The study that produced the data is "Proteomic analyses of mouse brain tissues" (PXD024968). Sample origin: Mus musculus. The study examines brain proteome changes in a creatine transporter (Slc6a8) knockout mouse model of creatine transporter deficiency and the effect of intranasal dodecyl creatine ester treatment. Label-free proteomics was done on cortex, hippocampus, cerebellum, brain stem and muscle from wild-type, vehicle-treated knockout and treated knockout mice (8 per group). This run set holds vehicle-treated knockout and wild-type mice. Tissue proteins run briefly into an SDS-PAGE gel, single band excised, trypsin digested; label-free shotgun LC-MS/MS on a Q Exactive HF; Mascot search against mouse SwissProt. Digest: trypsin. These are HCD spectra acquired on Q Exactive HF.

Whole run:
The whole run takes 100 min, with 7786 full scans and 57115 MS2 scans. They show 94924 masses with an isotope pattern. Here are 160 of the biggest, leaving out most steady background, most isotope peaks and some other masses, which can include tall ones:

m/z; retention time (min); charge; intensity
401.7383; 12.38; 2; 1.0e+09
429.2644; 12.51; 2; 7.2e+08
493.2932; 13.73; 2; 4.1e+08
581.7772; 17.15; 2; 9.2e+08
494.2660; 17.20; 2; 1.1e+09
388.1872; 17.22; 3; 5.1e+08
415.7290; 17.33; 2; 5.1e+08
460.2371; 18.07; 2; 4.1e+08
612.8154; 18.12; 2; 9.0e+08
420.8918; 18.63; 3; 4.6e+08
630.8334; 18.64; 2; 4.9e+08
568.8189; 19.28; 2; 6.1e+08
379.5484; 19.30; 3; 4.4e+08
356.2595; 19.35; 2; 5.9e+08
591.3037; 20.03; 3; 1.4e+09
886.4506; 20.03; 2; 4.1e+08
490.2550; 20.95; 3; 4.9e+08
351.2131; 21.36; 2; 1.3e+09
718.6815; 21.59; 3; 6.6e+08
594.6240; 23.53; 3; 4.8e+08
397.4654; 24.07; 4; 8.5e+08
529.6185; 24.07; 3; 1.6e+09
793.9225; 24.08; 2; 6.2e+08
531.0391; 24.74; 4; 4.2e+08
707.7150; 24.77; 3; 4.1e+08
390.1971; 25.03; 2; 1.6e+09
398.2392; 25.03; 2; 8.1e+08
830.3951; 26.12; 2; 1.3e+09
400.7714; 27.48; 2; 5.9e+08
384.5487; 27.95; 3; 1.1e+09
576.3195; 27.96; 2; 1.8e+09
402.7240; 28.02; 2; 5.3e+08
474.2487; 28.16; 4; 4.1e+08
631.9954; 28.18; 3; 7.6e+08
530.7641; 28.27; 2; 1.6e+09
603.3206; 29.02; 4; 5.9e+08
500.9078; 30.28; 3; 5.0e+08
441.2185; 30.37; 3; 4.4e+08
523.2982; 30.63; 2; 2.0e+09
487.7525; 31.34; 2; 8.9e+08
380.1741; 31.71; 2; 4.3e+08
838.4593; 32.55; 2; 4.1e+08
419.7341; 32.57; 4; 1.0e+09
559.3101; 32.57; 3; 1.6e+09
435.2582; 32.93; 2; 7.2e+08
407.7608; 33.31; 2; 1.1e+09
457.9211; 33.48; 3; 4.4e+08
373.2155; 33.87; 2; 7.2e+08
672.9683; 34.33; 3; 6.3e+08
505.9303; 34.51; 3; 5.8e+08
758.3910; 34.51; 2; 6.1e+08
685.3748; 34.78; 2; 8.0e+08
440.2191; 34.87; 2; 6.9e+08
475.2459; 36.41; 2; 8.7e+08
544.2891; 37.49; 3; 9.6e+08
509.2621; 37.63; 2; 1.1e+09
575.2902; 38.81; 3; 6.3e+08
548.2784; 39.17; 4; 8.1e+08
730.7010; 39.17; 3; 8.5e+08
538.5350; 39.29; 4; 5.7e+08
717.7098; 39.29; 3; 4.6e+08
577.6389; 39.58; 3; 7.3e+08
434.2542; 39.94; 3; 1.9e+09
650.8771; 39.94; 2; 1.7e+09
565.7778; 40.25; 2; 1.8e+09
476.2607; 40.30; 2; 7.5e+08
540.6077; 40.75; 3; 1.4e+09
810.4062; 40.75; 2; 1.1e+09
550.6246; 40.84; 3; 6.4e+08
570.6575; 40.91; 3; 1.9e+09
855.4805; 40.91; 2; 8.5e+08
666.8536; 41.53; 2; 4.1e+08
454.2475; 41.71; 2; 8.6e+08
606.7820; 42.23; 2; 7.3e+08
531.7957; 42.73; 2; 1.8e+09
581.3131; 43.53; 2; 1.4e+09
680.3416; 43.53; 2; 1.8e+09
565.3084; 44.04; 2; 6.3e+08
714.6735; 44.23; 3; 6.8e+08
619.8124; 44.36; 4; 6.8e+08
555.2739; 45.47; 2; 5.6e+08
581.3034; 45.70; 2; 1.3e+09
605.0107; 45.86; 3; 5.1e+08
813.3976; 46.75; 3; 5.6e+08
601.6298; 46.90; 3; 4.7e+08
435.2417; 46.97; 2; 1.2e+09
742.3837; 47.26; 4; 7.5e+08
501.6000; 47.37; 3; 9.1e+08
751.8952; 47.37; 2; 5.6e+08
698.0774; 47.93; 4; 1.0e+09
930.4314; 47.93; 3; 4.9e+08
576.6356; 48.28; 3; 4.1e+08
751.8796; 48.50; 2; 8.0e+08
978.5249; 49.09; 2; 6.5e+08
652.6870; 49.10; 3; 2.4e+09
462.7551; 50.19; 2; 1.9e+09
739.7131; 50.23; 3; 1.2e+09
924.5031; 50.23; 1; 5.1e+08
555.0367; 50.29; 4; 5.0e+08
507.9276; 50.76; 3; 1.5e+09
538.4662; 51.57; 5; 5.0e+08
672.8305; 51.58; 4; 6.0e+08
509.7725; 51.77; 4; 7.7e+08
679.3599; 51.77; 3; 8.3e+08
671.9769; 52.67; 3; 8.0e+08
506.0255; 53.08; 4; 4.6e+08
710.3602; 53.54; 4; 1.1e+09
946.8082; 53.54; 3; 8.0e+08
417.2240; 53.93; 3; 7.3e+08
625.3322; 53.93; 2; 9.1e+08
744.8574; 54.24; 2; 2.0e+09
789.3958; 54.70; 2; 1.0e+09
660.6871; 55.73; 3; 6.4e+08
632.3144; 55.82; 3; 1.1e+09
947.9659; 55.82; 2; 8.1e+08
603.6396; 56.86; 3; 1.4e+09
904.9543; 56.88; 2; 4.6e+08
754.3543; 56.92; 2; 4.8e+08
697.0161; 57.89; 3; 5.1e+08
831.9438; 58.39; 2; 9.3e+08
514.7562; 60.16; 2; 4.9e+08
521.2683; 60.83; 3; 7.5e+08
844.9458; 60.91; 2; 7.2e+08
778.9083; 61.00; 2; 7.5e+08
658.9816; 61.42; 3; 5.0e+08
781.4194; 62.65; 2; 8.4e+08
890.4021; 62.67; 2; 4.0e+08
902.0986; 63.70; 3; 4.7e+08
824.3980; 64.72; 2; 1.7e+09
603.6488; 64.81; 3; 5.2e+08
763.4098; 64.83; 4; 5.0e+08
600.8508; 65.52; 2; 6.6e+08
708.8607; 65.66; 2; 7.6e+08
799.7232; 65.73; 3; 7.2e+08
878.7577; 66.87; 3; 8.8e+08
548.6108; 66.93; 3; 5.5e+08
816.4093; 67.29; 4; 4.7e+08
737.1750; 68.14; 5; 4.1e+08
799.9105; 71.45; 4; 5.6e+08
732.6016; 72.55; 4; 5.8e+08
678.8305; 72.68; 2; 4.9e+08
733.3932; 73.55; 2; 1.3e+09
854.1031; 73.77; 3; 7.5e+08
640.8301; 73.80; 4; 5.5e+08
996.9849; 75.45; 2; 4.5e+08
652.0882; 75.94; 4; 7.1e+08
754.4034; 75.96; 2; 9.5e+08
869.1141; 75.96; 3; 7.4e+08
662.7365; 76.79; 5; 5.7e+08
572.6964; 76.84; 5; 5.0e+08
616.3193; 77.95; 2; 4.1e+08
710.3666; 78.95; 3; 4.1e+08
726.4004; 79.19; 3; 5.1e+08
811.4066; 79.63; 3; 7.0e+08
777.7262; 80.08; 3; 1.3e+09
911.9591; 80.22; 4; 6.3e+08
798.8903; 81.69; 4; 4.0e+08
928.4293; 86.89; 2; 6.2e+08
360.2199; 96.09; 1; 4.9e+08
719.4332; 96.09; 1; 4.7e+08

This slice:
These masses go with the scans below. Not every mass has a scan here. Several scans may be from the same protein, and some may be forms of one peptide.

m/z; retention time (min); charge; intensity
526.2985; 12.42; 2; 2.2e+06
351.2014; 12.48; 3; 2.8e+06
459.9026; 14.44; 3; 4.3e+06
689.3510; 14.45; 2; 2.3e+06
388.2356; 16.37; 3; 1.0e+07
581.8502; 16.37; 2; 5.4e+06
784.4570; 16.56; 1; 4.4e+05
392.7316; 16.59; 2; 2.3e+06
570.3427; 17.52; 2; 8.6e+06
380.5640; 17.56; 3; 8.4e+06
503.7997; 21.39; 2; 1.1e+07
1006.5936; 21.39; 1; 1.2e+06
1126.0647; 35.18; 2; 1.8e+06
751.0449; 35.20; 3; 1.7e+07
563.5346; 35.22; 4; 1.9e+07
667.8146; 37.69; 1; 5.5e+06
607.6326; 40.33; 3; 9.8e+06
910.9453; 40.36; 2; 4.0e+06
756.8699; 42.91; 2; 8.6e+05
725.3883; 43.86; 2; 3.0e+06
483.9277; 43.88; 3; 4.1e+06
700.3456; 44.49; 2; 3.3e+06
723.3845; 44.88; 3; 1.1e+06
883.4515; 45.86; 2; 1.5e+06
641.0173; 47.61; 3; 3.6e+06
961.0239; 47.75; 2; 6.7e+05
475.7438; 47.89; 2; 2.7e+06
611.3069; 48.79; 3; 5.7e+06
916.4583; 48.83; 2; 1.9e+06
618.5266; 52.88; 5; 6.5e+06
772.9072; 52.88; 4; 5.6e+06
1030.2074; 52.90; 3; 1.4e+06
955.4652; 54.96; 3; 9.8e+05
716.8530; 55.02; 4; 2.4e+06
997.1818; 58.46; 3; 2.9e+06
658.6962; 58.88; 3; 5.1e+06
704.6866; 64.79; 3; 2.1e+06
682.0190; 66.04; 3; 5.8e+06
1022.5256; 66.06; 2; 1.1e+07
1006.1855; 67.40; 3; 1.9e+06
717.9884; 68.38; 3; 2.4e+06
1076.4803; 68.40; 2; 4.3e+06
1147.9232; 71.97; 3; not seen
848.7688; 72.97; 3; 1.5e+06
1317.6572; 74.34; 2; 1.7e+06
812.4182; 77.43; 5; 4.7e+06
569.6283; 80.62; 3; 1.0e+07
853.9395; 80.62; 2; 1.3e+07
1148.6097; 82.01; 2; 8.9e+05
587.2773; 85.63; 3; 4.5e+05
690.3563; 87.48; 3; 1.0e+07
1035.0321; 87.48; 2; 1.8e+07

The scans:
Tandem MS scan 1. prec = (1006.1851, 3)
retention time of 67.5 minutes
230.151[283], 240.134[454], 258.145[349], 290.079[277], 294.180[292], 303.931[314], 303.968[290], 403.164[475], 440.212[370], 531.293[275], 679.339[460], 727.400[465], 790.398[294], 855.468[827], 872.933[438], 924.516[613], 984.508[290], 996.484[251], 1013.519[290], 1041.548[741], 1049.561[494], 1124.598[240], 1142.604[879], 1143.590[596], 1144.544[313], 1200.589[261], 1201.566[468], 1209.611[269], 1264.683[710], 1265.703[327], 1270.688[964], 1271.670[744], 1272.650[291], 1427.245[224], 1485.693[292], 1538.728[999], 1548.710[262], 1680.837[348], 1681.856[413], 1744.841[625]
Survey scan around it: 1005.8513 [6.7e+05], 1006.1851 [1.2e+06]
Marked peaks:
b10 1270.69
b9 1142.60
b7 855.47
b8 1041.55
y16 1744.84
b6 727.40
y16++ 872.93
y2-H2O 258.15
y16-CH4SO 1680.84
y14 1548.71
b9-H2O 1124.60
Ranking:
* RNEITLQWTKPVYDGGSM(ox)ITGYIVEK as its M+2 isotope	0.60
* other	0.40
Protein: Titin (Ttn, A2ASS6), if the peptide is right

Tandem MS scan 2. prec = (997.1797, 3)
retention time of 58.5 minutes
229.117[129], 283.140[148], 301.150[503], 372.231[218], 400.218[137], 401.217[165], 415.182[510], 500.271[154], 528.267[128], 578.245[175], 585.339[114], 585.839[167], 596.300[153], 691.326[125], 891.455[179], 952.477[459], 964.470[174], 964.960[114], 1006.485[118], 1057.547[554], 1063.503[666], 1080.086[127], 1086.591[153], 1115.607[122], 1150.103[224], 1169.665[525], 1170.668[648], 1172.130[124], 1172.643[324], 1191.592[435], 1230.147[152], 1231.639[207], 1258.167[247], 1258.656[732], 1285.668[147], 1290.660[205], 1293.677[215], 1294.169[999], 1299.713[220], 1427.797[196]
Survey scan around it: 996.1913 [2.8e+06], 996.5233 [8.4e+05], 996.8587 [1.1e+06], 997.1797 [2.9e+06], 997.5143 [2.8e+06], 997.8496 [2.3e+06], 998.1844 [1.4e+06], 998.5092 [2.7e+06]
Marked peaks:
y10 1063.50
y19++ 1057.55
b4 415.18
internal KGD 301.15
y17++ 952.48
y11 1191.59
y21++ 1150.10
y22++ 1231.64
y12 1290.66
y8 891.46
a5 500.27
y11++ 596.30
b10 1086.59
internal VKGD 400.22
b2 229.12
b5 528.27
b6 691.33
y9 1006.49
Ranking:
* IDADIYGKPIPTTQWVKGDQELSSTAR	0.90
Protein: Titin (Ttn, A2ASS6)

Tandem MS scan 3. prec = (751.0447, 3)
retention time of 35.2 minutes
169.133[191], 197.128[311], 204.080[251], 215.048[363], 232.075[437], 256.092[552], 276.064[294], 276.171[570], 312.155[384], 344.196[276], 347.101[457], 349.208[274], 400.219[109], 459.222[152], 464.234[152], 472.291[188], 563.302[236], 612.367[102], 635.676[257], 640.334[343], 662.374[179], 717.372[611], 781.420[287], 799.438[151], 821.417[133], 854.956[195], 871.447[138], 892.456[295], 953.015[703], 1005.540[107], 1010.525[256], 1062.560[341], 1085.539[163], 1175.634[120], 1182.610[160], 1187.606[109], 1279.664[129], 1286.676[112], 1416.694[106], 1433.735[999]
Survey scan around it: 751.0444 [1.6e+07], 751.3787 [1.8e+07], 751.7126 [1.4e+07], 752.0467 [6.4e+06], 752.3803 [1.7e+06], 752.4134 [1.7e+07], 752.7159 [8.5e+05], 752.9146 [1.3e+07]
Marked peaks:
y14 1433.74
y18++ 953.02
y14++ 717.37
internal FK 276.17
b3 347.10
b2 232.08
internal DPV 312.16
y12++ 640.33
internal PV 197.13
internal C(cam)D 276.06
y15++ 781.42
internal PVF 344.20
y3 349.21
y18+++ 635.68
y19++ 1010.53
a2 204.08
y5 563.30
y16++ 854.96
internal PV-CO 169.13
internal PVFK 472.29
y6 662.37
y11 1182.61
internal DPVF 459.22
y4 464.23
y12 1279.66
y7++ 400.22
Ranking:
* AC(cam)DPVFKPGPPTNAHVVDTTK	0.99
Protein: Titin (Ttn, A2ASS6)

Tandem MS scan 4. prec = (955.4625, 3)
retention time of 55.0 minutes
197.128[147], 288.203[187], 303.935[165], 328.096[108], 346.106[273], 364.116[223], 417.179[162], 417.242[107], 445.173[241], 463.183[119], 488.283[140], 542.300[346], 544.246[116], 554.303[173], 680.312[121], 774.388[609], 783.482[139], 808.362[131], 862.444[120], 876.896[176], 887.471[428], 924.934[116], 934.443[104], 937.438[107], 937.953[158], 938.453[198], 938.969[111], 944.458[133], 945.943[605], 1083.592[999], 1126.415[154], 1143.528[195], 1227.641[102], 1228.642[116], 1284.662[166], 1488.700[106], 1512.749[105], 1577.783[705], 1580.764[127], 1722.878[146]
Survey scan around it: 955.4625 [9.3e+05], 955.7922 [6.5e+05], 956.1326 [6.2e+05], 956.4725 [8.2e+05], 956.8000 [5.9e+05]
Marked peaks:
y9 1083.59
y6 774.39
y7 887.47
y9++ 542.30
b3-H2O 346.11
b4-H2O 445.17
b3 364.12
y4 554.30
y12 1284.66
internal PV 197.13
y16 1722.88
b4 463.18
b5-H2O 544.25
y11 iso1 1228.64
y3 417.24
y14 1512.75
y11 1227.64
Ranking:
* ESM(ox)VVQWHEPINNGGSPVIGYHLER	0.90
Protein: Titin (Ttn, A2ASS6)

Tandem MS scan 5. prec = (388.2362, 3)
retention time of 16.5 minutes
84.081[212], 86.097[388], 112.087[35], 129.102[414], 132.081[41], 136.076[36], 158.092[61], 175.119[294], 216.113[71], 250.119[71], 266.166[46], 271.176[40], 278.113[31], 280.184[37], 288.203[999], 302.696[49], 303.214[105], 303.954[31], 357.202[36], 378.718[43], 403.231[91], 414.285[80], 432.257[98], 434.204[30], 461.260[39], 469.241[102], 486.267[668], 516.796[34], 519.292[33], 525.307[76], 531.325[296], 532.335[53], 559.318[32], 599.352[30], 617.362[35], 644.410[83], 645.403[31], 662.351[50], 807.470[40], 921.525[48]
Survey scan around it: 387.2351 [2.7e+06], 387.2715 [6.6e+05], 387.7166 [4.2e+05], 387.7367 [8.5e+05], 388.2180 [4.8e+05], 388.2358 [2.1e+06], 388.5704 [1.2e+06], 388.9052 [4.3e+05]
Marked peaks:
L/I immonium 86.10
y4 531.33
y1 175.12
K-NH3 immonium 84.08
y2 303.21
y3 432.26
y5 644.41
y8++ 525.31
y1-NH3 158.09
y7 921.53
y4++ 266.17
y6 807.47
y7++ 461.26
Y immonium 136.08
R-NH3 immonium 112.09
y8-NH3++ 516.80
b4 519.29
Ranking:
* IKNYIVEKR	0.99
Protein: Titin (Ttn, A2ASS6)

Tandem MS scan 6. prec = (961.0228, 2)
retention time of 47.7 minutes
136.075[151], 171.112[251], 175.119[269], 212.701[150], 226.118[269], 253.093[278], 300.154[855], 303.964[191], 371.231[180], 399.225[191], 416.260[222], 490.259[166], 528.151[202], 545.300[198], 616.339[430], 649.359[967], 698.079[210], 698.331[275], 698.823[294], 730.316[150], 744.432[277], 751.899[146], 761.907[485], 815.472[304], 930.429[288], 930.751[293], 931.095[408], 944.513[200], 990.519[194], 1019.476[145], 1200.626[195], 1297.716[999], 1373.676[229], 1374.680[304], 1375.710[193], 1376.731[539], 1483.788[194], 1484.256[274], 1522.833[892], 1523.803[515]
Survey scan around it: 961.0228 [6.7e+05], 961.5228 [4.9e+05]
Marked peaks:
y12 1297.72
y12++ 649.36
y14 1522.83
b3 300.15
y14++ 761.91
y1 175.12
b2 171.11
b4 399.23
a4 371.23
y4 490.26
Ranking:
* VAEVPQPPGKITVDDVTR	0.90
Protein: Titin (Ttn, A2ASS6)

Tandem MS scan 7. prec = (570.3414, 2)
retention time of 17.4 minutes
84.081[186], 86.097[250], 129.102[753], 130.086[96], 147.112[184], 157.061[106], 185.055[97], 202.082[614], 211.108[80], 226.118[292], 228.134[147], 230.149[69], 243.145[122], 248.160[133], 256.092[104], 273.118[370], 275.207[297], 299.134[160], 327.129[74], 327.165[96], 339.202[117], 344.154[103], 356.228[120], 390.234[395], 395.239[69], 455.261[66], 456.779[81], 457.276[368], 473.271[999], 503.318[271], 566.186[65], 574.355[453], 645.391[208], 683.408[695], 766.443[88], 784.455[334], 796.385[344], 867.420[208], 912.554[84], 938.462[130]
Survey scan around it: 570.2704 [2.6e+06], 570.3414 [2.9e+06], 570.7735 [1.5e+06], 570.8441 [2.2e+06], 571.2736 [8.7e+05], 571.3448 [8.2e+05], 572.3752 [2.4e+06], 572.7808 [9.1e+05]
Marked peaks:
y4 473.27
y1-H2O 129.10
y6 683.41
b4 457.28
y7 784.46
internal PQ 226.12
L/I immonium 86.10
K-NH3 immonium 84.08
y1 147.11
b2 228.13
y2 248.16
internal NK 243.15
b3 356.23
b3-NH3 339.20
y1-NH3 130.09
internal PQT 327.17
y7-H2O 766.44
y8 912.55
y8++ 456.78
b2-NH3 211.11
y2-H2O 230.15
y4-H2O 455.26
Ranking:
* LNKTPIPQTK	0.99
Protein: Titin (Ttn, A2ASS6)

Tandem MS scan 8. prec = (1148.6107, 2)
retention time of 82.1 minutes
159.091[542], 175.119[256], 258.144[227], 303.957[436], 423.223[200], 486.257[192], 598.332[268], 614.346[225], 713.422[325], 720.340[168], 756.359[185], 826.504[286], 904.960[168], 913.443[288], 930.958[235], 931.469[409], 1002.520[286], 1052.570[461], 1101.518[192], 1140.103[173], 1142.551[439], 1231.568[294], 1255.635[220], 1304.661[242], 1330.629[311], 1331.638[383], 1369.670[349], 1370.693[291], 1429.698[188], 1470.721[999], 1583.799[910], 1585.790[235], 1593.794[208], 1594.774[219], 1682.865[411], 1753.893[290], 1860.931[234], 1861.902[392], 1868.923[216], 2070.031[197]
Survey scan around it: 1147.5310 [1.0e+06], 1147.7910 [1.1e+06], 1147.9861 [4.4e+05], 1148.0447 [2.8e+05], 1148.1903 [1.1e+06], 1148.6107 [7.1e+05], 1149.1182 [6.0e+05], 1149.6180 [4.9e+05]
Marked peaks:
y12 1470.72
y13 1583.80
b19-H2O++ 1052.57
y9 1142.55
y14 1682.87
b17++ 931.47
y11 1369.67
b7 713.42
y15 1753.89
y7 913.44
b8 826.50
y4 598.33
y1 175.12
b6 614.35
y10 1255.64
y16 1868.92
prec-NH3++ 1140.10
Ranking:
* VKSLDAVITNLTQGEEYLFR	0.99
Protein: Titin (Ttn, A2ASS6)

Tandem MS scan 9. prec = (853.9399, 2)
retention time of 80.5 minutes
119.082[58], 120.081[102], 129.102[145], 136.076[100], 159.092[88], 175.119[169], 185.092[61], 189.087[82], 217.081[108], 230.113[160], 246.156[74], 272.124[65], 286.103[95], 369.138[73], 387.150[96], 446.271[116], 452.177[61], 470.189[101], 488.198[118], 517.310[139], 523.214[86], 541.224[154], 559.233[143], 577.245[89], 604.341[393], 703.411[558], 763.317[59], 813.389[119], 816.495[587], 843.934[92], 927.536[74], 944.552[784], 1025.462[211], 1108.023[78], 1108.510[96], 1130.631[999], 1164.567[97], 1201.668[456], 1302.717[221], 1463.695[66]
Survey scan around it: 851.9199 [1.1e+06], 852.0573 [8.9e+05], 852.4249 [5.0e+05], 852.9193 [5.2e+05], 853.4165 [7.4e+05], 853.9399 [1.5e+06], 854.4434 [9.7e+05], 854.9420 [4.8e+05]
Marked peaks:
y10 1130.63
y9 944.55
y8 816.50
y7 703.41
y11 1201.67
y6 604.34
y12 1302.72
y1 175.12
b6-H2O 559.23
y5 517.31
b5-H2O 488.20
y4 446.27
b2 217.08
b4-H2O 387.15
b3-H2O 286.10
b6 577.25
W immonium 159.09
a2 189.09
y2 246.16
Ranking:
* DTSTTAWQIVSATVAR	0.99
Protein: Titin (Ttn, A2ASS6)

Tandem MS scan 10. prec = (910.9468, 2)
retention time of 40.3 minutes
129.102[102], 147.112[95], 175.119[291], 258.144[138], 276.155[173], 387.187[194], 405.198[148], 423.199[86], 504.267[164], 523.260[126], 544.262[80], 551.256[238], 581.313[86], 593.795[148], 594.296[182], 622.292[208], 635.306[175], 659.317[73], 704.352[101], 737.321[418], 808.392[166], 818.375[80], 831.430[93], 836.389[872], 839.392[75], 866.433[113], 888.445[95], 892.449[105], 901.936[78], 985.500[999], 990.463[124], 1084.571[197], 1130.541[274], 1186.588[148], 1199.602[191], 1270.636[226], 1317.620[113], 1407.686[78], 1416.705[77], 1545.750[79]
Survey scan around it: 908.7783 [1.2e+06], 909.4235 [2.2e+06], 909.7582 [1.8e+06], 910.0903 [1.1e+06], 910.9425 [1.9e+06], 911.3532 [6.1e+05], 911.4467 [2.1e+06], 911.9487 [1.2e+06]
Marked peaks:
y9 985.50
b9 836.39
b8 737.32
b6 551.26
y12 1270.64
b7 622.29
y10 1084.57
y3-H2O 387.19
y11 1199.60
a7 594.30
y5 635.31
y2 276.16
a9 808.39
y4 504.27
b13++ 593.80
b13 1186.59
y3 405.20
y2-H2O 258.14
a6 523.26
b11 990.46
b14 1317.62
y1-H2O 129.10
y13++ 704.35
y1 147.11
y8 888.45
y7 831.43
internal VGEH 423.20
internal PGPVMV 581.31
b9-H2O 818.38
b12++ 544.26
b16 1545.75
prec-H2O++ 901.94
y13 1407.69
b15 1416.71
b14++ 659.32
Ranking:
* AGVGEHADVPGPVMVEEK	0.99
Protein: Titin (Ttn, A2ASS6)

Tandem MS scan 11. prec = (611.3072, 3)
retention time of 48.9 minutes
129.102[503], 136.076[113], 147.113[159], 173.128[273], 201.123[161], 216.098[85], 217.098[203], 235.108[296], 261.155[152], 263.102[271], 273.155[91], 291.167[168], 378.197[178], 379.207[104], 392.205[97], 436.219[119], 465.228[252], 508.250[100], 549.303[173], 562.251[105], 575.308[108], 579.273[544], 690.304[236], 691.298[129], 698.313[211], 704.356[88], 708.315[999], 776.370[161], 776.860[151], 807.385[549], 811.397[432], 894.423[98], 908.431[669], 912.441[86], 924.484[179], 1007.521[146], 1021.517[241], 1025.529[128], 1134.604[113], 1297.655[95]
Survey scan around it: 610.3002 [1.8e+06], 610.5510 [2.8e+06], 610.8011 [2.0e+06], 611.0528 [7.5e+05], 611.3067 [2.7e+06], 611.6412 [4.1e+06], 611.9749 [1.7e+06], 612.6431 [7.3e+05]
Marked peaks:
y7 708.32
y9 908.43
y8 807.39
y6 579.27
y1-H2O 129.10
b7 811.40
a2 235.11
internal TV-CO 173.13
b2 263.10
y5 465.23
y10 1021.52
y7-H2O 690.30
b6 698.31
b8 924.48
y4 378.20
y3 291.17
internal TV 201.12
y1 147.11
b9-H2O 1007.52
b9 1025.53
internal SGKY 436.22
Y immonium 136.08
y11 1134.60
y6-NH3 562.25
y12 1297.66
y3-H2O 273.16
Ranking:
* FDSGKYILTVENSSGSK	0.99
Protein: Titin (Ttn, A2ASS6)

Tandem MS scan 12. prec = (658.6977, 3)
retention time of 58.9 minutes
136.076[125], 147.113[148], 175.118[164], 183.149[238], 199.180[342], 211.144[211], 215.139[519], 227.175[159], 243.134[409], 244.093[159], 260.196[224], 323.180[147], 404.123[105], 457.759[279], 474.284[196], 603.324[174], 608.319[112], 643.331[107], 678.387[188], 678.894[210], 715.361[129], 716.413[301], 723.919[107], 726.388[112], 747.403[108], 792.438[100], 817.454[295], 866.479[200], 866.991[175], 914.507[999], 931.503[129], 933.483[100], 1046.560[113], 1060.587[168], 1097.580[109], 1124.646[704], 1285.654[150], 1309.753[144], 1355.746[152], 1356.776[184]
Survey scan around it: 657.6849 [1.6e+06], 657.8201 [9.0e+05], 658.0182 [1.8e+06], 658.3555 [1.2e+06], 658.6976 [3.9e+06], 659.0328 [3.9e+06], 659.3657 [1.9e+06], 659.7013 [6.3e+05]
Marked peaks:
y7 914.51
y9 1124.65
a2 215.14
b2 243.13
y5 716.41
y6 817.45
y7++ 457.76
internal PL-CO 183.15
internal PL 211.14
y15++ 866.48
y3 474.28
y4 603.32
b10 1060.59
y1 175.12
y11 1309.75
y12++ 723.92
Ranking:
* LEADVHGKPLPTIEWLR	0.99
Protein: Titin (Ttn, A2ASS6)

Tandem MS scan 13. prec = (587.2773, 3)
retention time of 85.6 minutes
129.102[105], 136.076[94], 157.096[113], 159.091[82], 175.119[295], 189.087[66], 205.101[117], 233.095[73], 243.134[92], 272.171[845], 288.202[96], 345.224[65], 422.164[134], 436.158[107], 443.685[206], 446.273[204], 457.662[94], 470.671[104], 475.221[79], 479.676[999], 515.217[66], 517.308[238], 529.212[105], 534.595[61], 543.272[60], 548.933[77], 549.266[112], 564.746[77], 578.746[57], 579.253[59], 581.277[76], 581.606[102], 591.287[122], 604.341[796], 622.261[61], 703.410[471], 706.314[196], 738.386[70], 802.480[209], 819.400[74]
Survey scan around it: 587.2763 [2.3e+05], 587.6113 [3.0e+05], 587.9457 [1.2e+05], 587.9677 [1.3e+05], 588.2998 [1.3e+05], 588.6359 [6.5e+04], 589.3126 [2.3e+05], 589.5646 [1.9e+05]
Marked peaks:
y6 604.34
y7 703.41
y1 175.12
y5 517.31
y8 802.48
y4 446.27
y15+++ iso1 549.27
prec-NH3+++ 581.61
W immonium 159.09
y15+++ 548.93
prec-H2O+++ 581.28
a2 189.09
y3 345.22
Ranking:
* DTTTTVWDVVSATVAR plus a calcium ion in place of two protons (+37.947 Da), site not determined	0.40
* other	0.60
Protein: Titin (Ttn, A2ASS6), if the peptide is right

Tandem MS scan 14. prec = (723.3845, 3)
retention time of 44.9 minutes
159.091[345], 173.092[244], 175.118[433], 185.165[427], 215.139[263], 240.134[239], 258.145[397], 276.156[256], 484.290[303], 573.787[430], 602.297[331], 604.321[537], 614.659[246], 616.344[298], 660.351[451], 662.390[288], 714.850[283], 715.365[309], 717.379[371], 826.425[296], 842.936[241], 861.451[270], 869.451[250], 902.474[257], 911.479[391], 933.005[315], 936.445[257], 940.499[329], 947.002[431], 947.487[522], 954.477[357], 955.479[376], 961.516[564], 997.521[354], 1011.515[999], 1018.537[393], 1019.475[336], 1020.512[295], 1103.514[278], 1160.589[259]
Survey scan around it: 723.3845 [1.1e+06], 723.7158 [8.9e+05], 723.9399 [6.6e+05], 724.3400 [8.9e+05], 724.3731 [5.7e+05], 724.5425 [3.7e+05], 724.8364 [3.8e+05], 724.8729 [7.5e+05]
Marked peaks: no assignments
Ranking: none found

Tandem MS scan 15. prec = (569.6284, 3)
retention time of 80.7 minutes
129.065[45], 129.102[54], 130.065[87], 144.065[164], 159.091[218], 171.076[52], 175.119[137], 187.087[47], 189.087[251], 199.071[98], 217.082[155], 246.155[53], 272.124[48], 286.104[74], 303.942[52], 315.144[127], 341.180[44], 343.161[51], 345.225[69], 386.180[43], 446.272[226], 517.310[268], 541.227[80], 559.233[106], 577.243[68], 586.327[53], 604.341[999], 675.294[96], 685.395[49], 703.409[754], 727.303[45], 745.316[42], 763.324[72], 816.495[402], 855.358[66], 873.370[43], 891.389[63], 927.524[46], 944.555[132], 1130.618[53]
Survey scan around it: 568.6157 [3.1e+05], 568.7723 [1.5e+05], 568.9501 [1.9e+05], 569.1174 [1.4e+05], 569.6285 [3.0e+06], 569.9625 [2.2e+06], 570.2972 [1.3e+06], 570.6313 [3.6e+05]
Same neutral mass as scan 9, at another charge and at about the same time. Recurring here: that scan's y1, y2, y4, y5, y6, y7, y8 and y9.
Marked peaks:
y6 604.34
y7 703.41
y8 816.50
y5 517.31
a2 189.09
y4 446.27
W immonium 159.09
b2 217.08
y1 175.12
y9 944.56
internal WQ 315.14
b6-H2O 559.23
b2-H2O 199.07
b3-H2O 286.10
b7 763.32
y3 345.23
b6 577.24
b8 891.39
y2 246.16
y6-H2O 586.33
y7-H2O 685.40
y9-NH3 927.52
b8-H2O 873.37
internal AWQ 386.18
b7-H2O 745.32
Ranking:
* DTSTTAWQIVSATVAR	0.99
Protein: Titin (Ttn, A2ASS6)

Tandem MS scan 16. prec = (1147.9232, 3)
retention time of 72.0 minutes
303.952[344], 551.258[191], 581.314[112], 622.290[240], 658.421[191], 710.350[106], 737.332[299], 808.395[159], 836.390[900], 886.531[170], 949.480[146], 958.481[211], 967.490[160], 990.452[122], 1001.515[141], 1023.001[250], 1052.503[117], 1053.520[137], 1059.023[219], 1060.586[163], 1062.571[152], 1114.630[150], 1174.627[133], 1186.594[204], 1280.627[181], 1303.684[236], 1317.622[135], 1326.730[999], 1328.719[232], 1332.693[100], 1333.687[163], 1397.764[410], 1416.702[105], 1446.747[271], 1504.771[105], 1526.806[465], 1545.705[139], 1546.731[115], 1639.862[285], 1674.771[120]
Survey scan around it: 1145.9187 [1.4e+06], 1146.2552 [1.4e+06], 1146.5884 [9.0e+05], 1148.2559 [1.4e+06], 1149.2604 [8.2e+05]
Relative to scan 10, the neutral mass is about 1620.87 Da heavier. Shared peaks include that scan's b6, b7, b8, b9, b11, b13, b14 and b15.
Marked peaks:
y11 1326.73
b9 836.39
y13 1526.81
y12 1397.76
b8 737.33
y14 1639.86
b20++ 1023.00
b7 622.29
y23++ 1303.68
b19++ 958.48
b13 1186.59
y5 658.42
b6 551.26
y7 886.53
a9 808.40
y9 1114.63
b19-H2O++ 949.48
b14 1317.62
b11 990.45
b17 1674.77
internal PGPVMV 581.31
b15 1416.70
Ranking:
* AGVGEHADVPGPVMVEEKLEAPDIDLDLELRK	0.99
Protein: Titin (Ttn, A2ASS6)

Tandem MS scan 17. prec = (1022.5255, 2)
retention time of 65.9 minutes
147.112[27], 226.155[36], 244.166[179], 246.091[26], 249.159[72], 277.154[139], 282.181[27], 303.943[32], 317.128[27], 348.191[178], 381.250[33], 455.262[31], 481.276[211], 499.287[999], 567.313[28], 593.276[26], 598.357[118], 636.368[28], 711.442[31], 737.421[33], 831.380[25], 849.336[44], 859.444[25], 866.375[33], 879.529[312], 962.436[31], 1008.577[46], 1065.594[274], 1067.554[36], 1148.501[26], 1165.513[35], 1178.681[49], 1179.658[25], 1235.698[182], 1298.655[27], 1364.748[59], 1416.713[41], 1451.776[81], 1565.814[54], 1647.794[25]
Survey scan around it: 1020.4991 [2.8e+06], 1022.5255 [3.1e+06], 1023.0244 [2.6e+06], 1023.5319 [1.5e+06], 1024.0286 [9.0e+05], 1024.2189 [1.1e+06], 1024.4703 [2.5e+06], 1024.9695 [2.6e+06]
Marked peaks:
y5 499.29
y9 879.53
y11 1065.59
y5-H2O 481.28
y13 1235.70
y2 244.17
b3 348.19
b2 277.15
y6 598.36
y15 1451.78
a2 249.16
y14 1364.75
y16 1565.81
y12 1178.68
y10 1008.58
b8-NH3 849.34
y2-H2O 226.16
b11 1165.51
internal PALV 381.25
b8 866.38
b9-NH3 962.44
y7 711.44
internal PAL 282.18
internal AMN 317.13
y1 147.11
b11-NH3 1148.50
b5 593.28
internal MN 246.09
Ranking:
* IYAMNSEGLGEPALVPGTPK	0.99
Protein: Titin (Ttn, A2ASS6)

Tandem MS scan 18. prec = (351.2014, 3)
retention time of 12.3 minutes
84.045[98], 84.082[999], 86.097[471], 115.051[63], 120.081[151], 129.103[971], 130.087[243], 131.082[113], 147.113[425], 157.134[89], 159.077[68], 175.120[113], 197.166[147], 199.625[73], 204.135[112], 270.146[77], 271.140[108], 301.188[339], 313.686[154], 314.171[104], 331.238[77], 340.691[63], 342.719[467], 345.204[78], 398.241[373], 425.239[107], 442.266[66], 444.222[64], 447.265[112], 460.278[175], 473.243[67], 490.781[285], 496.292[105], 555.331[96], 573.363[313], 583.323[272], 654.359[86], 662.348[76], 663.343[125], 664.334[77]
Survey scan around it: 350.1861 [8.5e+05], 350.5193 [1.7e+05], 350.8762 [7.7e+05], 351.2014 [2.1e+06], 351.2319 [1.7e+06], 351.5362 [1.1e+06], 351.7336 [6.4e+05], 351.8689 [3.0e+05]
Marked peaks:
K-NH3 immonium 84.08
y1-H2O 129.10
L/I immonium 86.10
y1 147.11
y4 398.24
y3 301.19
y9++ 490.78
y1-NH3 130.09
a2 131.08
y2 204.14
y8++ 447.27
b5++ 271.14
internal ERPL 496.29
E-H2O immonium 84.05
b6 654.36
y4++ 199.63
b2 159.08
b4 444.22
Ranking:
* ASERPLPPGK	0.99
Protein: Titin (Ttn, A2ASS6)

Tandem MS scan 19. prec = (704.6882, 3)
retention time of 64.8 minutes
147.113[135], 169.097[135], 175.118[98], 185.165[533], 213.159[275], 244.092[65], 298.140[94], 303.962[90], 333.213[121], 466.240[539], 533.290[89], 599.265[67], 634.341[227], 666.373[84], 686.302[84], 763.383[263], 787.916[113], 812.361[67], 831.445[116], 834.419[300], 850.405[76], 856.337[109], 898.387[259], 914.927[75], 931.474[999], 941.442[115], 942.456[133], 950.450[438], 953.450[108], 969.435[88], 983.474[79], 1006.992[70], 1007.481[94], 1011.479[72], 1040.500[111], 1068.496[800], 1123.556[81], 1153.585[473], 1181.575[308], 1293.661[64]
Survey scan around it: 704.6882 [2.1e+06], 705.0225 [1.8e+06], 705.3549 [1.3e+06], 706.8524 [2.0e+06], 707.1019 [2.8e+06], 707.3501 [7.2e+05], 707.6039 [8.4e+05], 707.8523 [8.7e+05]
Marked peaks:
y9 931.47
b10 1068.50
y9++ 466.24
a2 185.17
a11 1153.59
y18++ 950.45
b11 1181.58
y8 834.42
b2 213.16
y7 763.38
b8 898.39
y6 634.34
internal PA 169.10
y1 147.11
y3 333.21
y18-H2O++ 941.44
a10 1040.50
internal PAE 298.14
y5 533.29
a9 983.47
y16++ 850.41
y17++ 914.93
b9 1011.48
y19++ 1006.99
internal PAETAE 599.27
internal EN 244.09
Ranking:
* VLAENEYGIGLPAETAESVK with a sodium ion in place of a proton (+21.982 Da); the site is not settled	0.90
Protein: Titin (Ttn, A2ASS6)

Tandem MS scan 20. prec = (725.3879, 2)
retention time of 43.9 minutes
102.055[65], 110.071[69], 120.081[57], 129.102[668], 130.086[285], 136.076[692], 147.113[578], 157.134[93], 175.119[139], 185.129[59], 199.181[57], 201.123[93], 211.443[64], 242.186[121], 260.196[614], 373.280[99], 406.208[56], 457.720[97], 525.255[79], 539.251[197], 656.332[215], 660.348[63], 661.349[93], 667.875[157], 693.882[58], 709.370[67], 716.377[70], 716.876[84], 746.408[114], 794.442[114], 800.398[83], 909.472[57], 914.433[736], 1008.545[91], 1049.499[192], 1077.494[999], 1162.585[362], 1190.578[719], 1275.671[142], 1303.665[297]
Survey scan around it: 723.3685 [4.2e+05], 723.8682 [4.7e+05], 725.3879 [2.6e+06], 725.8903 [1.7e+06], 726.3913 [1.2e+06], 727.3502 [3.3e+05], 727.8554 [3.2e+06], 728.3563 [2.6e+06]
Marked peaks:
b10 1077.49
b9 914.43
b11 1190.58
Y immonium 136.08
y1-H2O 129.10
y2 260.20
y1 147.11
a11 1162.59
b12 1303.67
y1-NH3 130.09
b6 656.33
b10++ 539.25
a10 1049.50
y12++ 667.88
a12 1275.67
y2-H2O 242.19
y7 794.44
y3 373.28
b9++ 457.72
y9 1008.55
prec-NH3++ 716.88
b8 800.40
prec-H2O++ 716.38
y8 909.47
Ranking:
* DAVRVDSGNYILK	0.99
Protein: Titin (Ttn, A2ASS6)

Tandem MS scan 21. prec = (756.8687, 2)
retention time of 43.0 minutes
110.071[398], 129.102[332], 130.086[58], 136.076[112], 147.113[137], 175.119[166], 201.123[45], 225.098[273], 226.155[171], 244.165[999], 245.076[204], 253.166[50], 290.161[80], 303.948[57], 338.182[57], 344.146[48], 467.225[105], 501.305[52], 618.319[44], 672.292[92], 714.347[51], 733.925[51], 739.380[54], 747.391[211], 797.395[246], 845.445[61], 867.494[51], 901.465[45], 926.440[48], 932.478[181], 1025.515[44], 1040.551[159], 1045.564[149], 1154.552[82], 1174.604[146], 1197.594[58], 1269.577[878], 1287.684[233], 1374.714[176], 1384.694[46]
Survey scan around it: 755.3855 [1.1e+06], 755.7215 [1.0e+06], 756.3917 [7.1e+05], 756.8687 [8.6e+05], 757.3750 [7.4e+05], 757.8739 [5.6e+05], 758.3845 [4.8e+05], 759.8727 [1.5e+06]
Marked peaks:
y2 244.17
b11 1269.58
y1-H2O 129.10
b2 245.08
y2-H2O 226.16
y9 1040.55
y1 147.11
b10 1154.55
y1-NH3 130.09
b3 344.15
Ranking:
* DEVEPPRISMDPK	0.99
Protein: Titin (Ttn, A2ASS6)
Another precursor seems to contribute: HSLELSNLTVQDR [z=2] - y1 175.12, b2 225.10, b3 338.18, b4 467.23, y5 618.32, y7 845.45, y8 932.48, y9 1045.56, y10 1174.60, y11 1287.68, y12 1374.71

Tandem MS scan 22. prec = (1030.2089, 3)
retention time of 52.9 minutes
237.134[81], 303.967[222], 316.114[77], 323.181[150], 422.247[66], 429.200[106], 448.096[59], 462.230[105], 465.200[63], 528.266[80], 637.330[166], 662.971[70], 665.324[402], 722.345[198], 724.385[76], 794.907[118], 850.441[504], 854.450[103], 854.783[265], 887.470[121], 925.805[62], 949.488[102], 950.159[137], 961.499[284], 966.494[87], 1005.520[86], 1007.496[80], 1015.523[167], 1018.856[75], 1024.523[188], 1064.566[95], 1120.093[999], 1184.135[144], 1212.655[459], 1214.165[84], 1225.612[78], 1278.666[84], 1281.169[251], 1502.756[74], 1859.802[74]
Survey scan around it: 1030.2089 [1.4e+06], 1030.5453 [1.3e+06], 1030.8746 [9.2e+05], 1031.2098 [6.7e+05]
Marked peaks:
y19++ 1120.09
b8 850.44
y21++ 1212.66
b6 665.32
y8 961.50
y22++ 1281.17
b7 722.35
prec-NH3+++ 1024.52
a6 637.33
internal HGK 323.18
y20++ 1184.14
y13++ 794.91
b4 429.20
y4 462.23
b19++ 1064.57
y16++ 966.49
internal VH 237.13
b5 528.27
internal EAD 316.11
Ranking:
* LEADVHGKPLPTIEWLRGDKEIEESAR	0.90
Protein: Titin (Ttn, A2ASS6)

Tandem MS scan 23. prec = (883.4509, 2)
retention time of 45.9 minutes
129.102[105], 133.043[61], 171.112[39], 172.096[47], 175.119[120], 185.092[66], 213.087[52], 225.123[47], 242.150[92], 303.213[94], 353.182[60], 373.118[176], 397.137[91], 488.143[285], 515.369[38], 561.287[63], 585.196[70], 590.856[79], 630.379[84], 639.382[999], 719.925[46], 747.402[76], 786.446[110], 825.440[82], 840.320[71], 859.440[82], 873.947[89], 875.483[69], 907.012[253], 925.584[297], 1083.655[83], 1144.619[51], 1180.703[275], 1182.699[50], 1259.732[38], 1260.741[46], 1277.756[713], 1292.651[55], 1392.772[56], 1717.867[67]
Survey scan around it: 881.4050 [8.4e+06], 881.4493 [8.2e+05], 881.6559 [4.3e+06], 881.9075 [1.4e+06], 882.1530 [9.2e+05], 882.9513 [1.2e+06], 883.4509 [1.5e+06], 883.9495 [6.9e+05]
Marked peaks:
y12++ 639.38
y12 1277.76
y8 925.58
b4 488.14
y11 1180.70
b3 373.12
y1 175.12
y2 303.21
prec-H2O++ 873.95
y12-H2O++ 630.38
y10 1083.66
y15++ 825.44
y11++ 590.86
b8 840.32
b5 585.20
a2 185.09
C(cam) immonium 133.04
internal PPGT 353.18
y13 1392.77
b2 213.09
y12-NH3 1260.74
y4 515.37
y12-H2O 1259.73
Ranking:
* DPC(cam)DPPGTPEAIIVKR as its M+1 isotope	0.99
Protein: Titin (Ttn, A2ASS6)

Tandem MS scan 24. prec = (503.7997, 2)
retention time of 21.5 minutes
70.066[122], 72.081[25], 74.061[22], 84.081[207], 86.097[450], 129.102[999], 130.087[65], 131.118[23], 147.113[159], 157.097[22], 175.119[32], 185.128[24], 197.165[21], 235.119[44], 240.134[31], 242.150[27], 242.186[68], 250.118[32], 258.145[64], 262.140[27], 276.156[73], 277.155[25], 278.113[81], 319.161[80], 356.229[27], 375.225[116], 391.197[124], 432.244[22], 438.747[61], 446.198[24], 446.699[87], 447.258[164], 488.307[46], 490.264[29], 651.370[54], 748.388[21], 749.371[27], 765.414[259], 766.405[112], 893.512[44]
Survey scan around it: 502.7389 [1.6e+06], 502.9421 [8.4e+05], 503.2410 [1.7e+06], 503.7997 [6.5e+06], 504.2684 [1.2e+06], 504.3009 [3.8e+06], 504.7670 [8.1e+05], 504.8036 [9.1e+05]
Against scan 5, the neutral mass is about 156.10 Da lighter. Shifted by that mass: that scan's y2 to 147.11 (y1 here), y3 to 276.16 (y2 here), y4 to 375.23 (y3 here), y5 to 488.31 (y4 here), y6 to 651.37 (y5 here).
Marked peaks:
y1-H2O 129.10
L/I immonium 86.10
y6 765.41
K-NH3 immonium 84.08
y7++ 447.26
y1 147.11
internal NYI 391.20
y3 375.23
internal NY 278.11
y2 276.16
b2 242.19
y1-NH3 130.09
y2-H2O 258.15
y7-NH3++ 438.75
y5 651.37
y4 488.31
y7 893.51
internal NY-CO 250.12
internal NYIV 490.26
b3 356.23
V immonium 72.08
internal YI 277.16
y6-NH3 748.39
Ranking:
* IKNYIVEK	0.99
Protein: Titin (Ttn, A2ASS6)

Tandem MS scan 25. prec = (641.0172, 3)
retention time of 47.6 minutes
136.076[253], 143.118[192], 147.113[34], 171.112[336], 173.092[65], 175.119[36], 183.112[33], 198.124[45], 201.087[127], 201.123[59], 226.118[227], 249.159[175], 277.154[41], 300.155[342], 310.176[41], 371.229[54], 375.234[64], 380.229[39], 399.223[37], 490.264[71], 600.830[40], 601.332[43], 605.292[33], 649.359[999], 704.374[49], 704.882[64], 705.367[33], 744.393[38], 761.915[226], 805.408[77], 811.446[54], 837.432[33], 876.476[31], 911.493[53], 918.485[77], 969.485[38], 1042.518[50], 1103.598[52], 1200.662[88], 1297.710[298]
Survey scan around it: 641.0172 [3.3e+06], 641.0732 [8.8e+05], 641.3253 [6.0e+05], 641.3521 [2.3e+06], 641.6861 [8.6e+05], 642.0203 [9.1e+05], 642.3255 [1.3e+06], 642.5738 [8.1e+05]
Same neutral mass as scan 6, at another charge and at about the same time. The peaks in common include that scan's b2, b3, b4, y1, y4, y12, y12++ and y14++.
Marked peaks:
y12++ 649.36
b3 300.16
b2 171.11
y12 1297.71
internal PQ 226.12
y14++ 761.92
a2 143.12
internal AE 201.09
y11 1200.66
y7 805.41
y8 918.49
y4 490.26
internal AE-CO 173.09
y3 375.23
y13-NH3++ 704.88
internal TV 201.12
a4 371.23
y15++ 811.45
y17++ 911.49
y10 1103.60
internal PQ-CO 198.12
y11++ iso1 601.33
y11++ 600.83
internal PPGK 380.23
b4 399.22
y1 175.12
y5 605.29
internal TV-H2O 183.11
Ranking:
* VAEVPQPPGKITVDDVTR	0.99
Protein: Titin (Ttn, A2ASS6)

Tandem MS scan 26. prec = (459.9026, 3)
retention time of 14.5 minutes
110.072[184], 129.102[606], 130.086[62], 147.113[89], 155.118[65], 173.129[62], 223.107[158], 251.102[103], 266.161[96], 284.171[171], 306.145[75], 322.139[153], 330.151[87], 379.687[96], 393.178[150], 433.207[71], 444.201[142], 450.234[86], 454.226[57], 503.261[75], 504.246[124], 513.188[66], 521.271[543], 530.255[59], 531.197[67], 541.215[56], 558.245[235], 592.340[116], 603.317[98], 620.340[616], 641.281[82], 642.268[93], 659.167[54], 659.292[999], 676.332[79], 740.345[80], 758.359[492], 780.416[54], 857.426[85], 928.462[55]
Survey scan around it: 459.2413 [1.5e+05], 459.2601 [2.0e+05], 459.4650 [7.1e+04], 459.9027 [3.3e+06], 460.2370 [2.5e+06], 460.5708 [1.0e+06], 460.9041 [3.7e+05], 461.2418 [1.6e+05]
Marked peaks:
y5 659.29
b6 620.34
y1-H2O 129.10
b5 521.27
y6 758.36
y4 558.25
H immonium 110.07
y2 284.17
internal SY-CO 223.11
internal SYA 322.14
internal SYAA 393.18
y3 444.20
b5-NH3 504.25
internal SY 251.10
b6-NH3 603.32
y2-H2O 266.16
y6++ 379.69
y5-NH3 642.27
y1 147.11
y5++ 330.15
b4 450.23
y7 857.43
y5-H2O 641.28
y6-H2O 740.35
b5-H2O 503.26
internal YAA 306.15
b4-NH3 433.21
internal TNC(cam)H 513.19
y1-NH3 130.09
prec-NH3+++ 454.23
y4-NH3 541.22
y8 928.46
Ranking:
* KSYAAVVTNC(cam)HK	0.99
Protein: Titin (Ttn, A2ASS6)

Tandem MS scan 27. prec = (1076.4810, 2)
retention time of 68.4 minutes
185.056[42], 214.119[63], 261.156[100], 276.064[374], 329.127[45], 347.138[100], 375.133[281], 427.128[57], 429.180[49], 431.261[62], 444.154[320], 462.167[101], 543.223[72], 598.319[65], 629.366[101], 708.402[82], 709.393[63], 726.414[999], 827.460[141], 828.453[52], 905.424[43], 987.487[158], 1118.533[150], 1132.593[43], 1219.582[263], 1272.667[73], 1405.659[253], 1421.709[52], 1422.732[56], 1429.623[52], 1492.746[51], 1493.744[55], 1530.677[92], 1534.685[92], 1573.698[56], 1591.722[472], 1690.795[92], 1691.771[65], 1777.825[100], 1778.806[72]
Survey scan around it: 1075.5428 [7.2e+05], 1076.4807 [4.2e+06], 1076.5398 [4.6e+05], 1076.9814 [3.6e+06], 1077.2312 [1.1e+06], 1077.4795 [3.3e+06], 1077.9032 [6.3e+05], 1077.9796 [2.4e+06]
Marked peaks:
y7 726.41
y14 1591.72
b2 276.06
b4-H2O 444.15
b3 375.13
y11 1219.58
y12 1405.66
y9 987.49
y10 1118.53
y8 827.46
y6 629.37
b4 462.17
a3 347.14
y2 261.16
y16 1777.83
y15 1690.80
y7-H2O 708.40
b5-H2O 543.22
y7-NH3 709.39
y4 431.26
y14-H2O 1573.70
Ranking:
* C(cam)DVSVGEWTMC(cam)TPPTGINK	0.99
Protein: Titin (Ttn, A2ASS6)

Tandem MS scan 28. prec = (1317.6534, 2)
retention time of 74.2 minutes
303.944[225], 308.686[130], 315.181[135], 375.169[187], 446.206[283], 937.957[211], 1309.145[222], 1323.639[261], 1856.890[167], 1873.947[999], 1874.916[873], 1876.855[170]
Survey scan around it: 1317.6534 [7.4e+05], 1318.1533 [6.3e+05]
Marked peaks:
y17 1873.95
b4 446.21
y12 1323.64
b3 375.17
y17-NH3 1856.89
internal WK 315.18
Ranking:
* C(cam)TLAWKPPLQDGGSDITNYIVER as its M+1 isotope	0.35
* C(cam)TLAWKPPLQ(deam)DGGSDITNYIVER	0.20
* other	0.45
Protein: Titin (Ttn, A2ASS6), if the peptide is right

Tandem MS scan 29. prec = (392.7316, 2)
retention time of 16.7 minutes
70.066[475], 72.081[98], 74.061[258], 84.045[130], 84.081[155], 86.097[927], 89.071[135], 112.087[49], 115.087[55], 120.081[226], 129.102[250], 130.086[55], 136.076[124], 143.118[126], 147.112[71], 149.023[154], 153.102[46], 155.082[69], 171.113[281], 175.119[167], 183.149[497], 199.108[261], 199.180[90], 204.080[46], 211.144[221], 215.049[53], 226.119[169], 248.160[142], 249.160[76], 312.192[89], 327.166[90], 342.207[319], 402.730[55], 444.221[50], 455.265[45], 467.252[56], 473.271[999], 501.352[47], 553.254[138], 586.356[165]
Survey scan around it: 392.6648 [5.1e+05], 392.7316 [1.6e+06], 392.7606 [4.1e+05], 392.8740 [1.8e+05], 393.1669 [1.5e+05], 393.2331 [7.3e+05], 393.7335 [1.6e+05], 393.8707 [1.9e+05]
Against scan 7, this peptide measures about 355.22 Da lighter. Shared peaks include scan 7's y1, y2 and y4.
Marked peaks:
y4 473.27
L/I immonium 86.10
internal PI-CO 183.15
P immonium 70.07
y6++ 342.21
a2 171.11
b2 199.11
a1 74.06
y1-H2O 129.10
internal PI 211.14
internal PQ 226.12
y5 586.36
K-NH3 immonium 84.08
y2 248.16
Q-NH3 immonium 84.05
internal PQT 327.17
b3 312.19
y1 147.11
y1-NH3 130.09
y4-H2O 455.27
Ranking:
* TPIPQTK	0.99
Protein: Titin (Ttn, A2ASS6)

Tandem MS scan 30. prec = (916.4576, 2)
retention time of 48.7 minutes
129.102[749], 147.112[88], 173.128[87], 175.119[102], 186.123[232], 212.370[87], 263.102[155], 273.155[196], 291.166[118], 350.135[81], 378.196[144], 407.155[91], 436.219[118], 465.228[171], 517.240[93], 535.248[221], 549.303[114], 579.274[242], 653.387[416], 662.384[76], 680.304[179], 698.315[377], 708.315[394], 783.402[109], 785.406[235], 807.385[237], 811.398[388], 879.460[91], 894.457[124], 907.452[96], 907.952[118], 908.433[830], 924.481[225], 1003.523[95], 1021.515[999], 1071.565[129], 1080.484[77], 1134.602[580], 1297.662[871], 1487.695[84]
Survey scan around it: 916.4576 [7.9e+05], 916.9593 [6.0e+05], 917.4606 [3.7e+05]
The same neutral mass as scan 11, at another charge and at about the same time. Shared peaks include scan 11's y5, y6, y7, y8, y9, y10, y11 and y12.
Marked peaks:
y10 1021.52
y12 1297.66
y9 908.43
y1-H2O 129.10
y11 1134.60
y7 708.32
b7 811.40
b6 698.32
y6 579.27
y8 807.39
y15++ 785.41
internal GK 186.12
b8 924.48
b5 535.25
y3-H2O 273.16
b6-H2O 680.30
y5 465.23
b2 263.10
y4 378.20
prec-NH3++ 907.95
y3 291.17
internal SGKY 436.22
a7 783.40
prec-H2O++ 907.45
b5-H2O 517.24
b4 407.16
y1 147.11
b3 350.14
Ranking:
* FDSGKYILTVENSSGSK	0.99
Protein: Titin (Ttn, A2ASS6)

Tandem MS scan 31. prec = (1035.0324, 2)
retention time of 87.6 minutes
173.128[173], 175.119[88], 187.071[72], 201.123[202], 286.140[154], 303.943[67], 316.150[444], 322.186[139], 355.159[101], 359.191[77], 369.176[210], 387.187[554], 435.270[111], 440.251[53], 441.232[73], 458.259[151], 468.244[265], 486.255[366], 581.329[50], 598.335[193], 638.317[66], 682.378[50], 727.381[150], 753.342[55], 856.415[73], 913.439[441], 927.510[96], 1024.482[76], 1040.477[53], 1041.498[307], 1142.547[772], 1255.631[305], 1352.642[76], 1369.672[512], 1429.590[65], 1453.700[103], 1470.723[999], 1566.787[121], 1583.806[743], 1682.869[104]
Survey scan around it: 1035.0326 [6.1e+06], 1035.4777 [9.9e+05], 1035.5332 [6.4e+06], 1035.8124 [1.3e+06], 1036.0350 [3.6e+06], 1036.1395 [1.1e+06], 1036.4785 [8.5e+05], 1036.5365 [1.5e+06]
Compared with scan 8, this peptide measures about 227.16 Da lighter. Shared peaks include scan 8's y4, y7, y9, y10, y11, y12, y13 and y14. Moved by the same mass: that scan's b6 to 387.19 (b4 here), b7 to 486.26 (b5 here).
Marked peaks:
y12 1470.72
y9 1142.55
y13 1583.81
b4 387.19
y11 1369.67
b3 316.15
y7 913.44
b5 486.26
y8 1041.50
y10 1255.63
b5-H2O 468.24
b4-H2O 369.18
b2 201.12
y4 598.34
a2 173.13
internal DAV 286.14
a5 458.26
y5 727.38
y2 322.19
y13-NH3 1566.79
y3 435.27
y14 1682.87
b14-H2O 1453.70
b9 927.51
y1 175.12
a4 359.19
y11-NH3 1352.64
y8-NH3 1024.48
y6 856.42
internal DA 187.07
b7-H2O 682.38
b6-H2O 581.33
Ranking:
* SLDAVITNLTQGEEYLFR	0.99
Protein: Titin (Ttn, A2ASS6)

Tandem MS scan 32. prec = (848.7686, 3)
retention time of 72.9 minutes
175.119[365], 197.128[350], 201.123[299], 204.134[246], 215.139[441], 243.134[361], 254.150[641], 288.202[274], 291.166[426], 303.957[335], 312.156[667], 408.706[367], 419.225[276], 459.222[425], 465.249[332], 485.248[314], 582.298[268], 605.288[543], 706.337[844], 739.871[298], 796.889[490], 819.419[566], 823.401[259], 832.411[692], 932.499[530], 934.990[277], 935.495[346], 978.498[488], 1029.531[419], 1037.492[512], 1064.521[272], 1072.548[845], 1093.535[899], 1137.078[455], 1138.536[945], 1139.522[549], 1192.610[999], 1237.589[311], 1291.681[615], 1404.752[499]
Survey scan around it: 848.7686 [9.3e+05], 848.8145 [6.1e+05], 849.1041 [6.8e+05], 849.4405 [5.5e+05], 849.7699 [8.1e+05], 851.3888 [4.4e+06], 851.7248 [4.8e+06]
Marked peaks:
y11 1192.61
y10 1093.54
y20++ 1072.55
b3-H2O 254.15
y12 1291.68
y13 1404.75
y18++ 978.50
y21++ 1137.08
y3 291.17
y17++ iso1 935.50
y17++ 934.99
y7 823.40
y2 204.13
Ranking:
* ASIESTSSYTLLVVGNVNRFDSGK	0.90
Protein: Titin (Ttn, A2ASS6)

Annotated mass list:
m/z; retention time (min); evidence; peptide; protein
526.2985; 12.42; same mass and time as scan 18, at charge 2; ASERPLPPGK; Ttn
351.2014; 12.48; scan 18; ASERPLPPGK; Ttn
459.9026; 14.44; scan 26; KSYAAVVTNC(cam)HK; Ttn
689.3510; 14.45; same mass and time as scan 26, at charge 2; KSYAAVVTNC(cam)HK; Ttn
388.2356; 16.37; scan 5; IKNYIVEKR; Ttn
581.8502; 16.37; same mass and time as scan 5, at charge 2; IKNYIVEKR; Ttn
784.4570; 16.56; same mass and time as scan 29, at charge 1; TPIPQTK; Ttn
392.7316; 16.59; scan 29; TPIPQTK; Ttn
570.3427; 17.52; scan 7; LNKTPIPQTK; Ttn
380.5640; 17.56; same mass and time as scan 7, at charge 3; LNKTPIPQTK; Ttn
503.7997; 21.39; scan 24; IKNYIVEK; Ttn
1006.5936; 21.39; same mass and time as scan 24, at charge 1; IKNYIVEK; Ttn
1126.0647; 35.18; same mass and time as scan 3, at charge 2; AC(cam)DPVFKPGPPTNAHVVDTTK; Ttn
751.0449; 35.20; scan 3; AC(cam)DPVFKPGPPTNAHVVDTTK; Ttn
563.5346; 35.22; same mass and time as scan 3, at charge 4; AC(cam)DPVFKPGPPTNAHVVDTTK; Ttn
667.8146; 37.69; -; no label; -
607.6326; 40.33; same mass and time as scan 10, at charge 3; AGVGEHADVPGPVMVEEK; Ttn
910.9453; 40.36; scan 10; AGVGEHADVPGPVMVEEK; Ttn
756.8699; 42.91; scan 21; DEVEPPRISMDPK; Ttn
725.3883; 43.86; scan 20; DAVRVDSGNYILK; Ttn
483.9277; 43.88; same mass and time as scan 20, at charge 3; DAVRVDSGNYILK; Ttn
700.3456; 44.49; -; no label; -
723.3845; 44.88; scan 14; no label; -
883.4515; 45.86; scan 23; DPC(cam)DPPGTPEAIIVKR as its M+1 isotope; Ttn
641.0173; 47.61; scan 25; VAEVPQPPGKITVDDVTR; Ttn
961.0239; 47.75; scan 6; VAEVPQPPGKITVDDVTR; Ttn
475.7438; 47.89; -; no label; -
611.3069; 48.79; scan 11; FDSGKYILTVENSSGSK; Ttn
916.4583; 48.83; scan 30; FDSGKYILTVENSSGSK; Ttn
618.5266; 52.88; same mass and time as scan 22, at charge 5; LEADVHGKPLPTIEWLRGDKEIEESAR; Ttn
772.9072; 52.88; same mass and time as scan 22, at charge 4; LEADVHGKPLPTIEWLRGDKEIEESAR; Ttn
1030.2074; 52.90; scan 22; LEADVHGKPLPTIEWLRGDKEIEESAR; Ttn
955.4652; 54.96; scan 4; ESM(ox)VVQWHEPINNGGSPVIGYHLER; Ttn
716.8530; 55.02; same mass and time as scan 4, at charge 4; ESM(ox)VVQWHEPINNGGSPVIGYHLER; Ttn
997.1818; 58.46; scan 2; IDADIYGKPIPTTQWVKGDQELSSTAR; Ttn
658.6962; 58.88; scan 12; LEADVHGKPLPTIEWLR; Ttn
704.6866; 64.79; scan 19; VLAENEYGIGLPAETAESVK with a sodium ion in place of a proton (+21.982 Da) (unlocalised); Ttn
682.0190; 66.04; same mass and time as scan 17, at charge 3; IYAMNSEGLGEPALVPGTPK; Ttn
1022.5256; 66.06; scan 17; IYAMNSEGLGEPALVPGTPK; Ttn
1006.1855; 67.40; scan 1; RNEITLQWTKPVYDGGSM(ox)ITGYIVEK as its M+2 isotope (uncertain); Ttn, if the peptide is right
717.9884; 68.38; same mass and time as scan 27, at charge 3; C(cam)DVSVGEWTMC(cam)TPPTGINK; Ttn
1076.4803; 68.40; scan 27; C(cam)DVSVGEWTMC(cam)TPPTGINK; Ttn
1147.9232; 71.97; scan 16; AGVGEHADVPGPVMVEEKLEAPDIDLDLELRK; Ttn
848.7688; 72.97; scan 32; ASIESTSSYTLLVVGNVNRFDSGK; Ttn
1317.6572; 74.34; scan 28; C(cam)TLAWKPPLQDGGSDITNYIVER as its M+1 isotope (only a guess); Ttn, if the peptide is right
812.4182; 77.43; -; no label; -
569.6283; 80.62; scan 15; DTSTTAWQIVSATVAR; Ttn
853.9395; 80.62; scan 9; DTSTTAWQIVSATVAR; Ttn
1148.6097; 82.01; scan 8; VKSLDAVITNLTQGEEYLFR; Ttn
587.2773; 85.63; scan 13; DTTTTVWDVVSATVAR plus a calcium ion in place of two protons (+37.947 Da), site not determined (only a guess); Ttn, if the peptide is right
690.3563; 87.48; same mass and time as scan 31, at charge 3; SLDAVITNLTQGEEYLFR; Ttn
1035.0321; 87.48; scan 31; SLDAVITNLTQGEEYLFR; Ttn

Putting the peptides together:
- Scans 2, 3, 4, 5, 6, 7, 8, 9, 10, 11, 12, 15, 16, 17, 18, 19, 20, 21, 22, 23, 24, 25, 26, 27, 29, 30, 31 and 32: 25 peptides of Titin (Ttn, A2ASS6). These scans cover residues 23620-23639, 23694-23729, 23772-23780, 23814-23843, 24071-24086, 24179-24188, 24325-24337, 24352-24378, 24394-24406, 24666-24684, 24708-24739, 24867-24878, 24916-24933, 24972-24991, 25226-25250, 25308-25323, 25434-25460 and 25702-25722 of its 35213 residues. Scans 1, 13 and 28 may belong here too.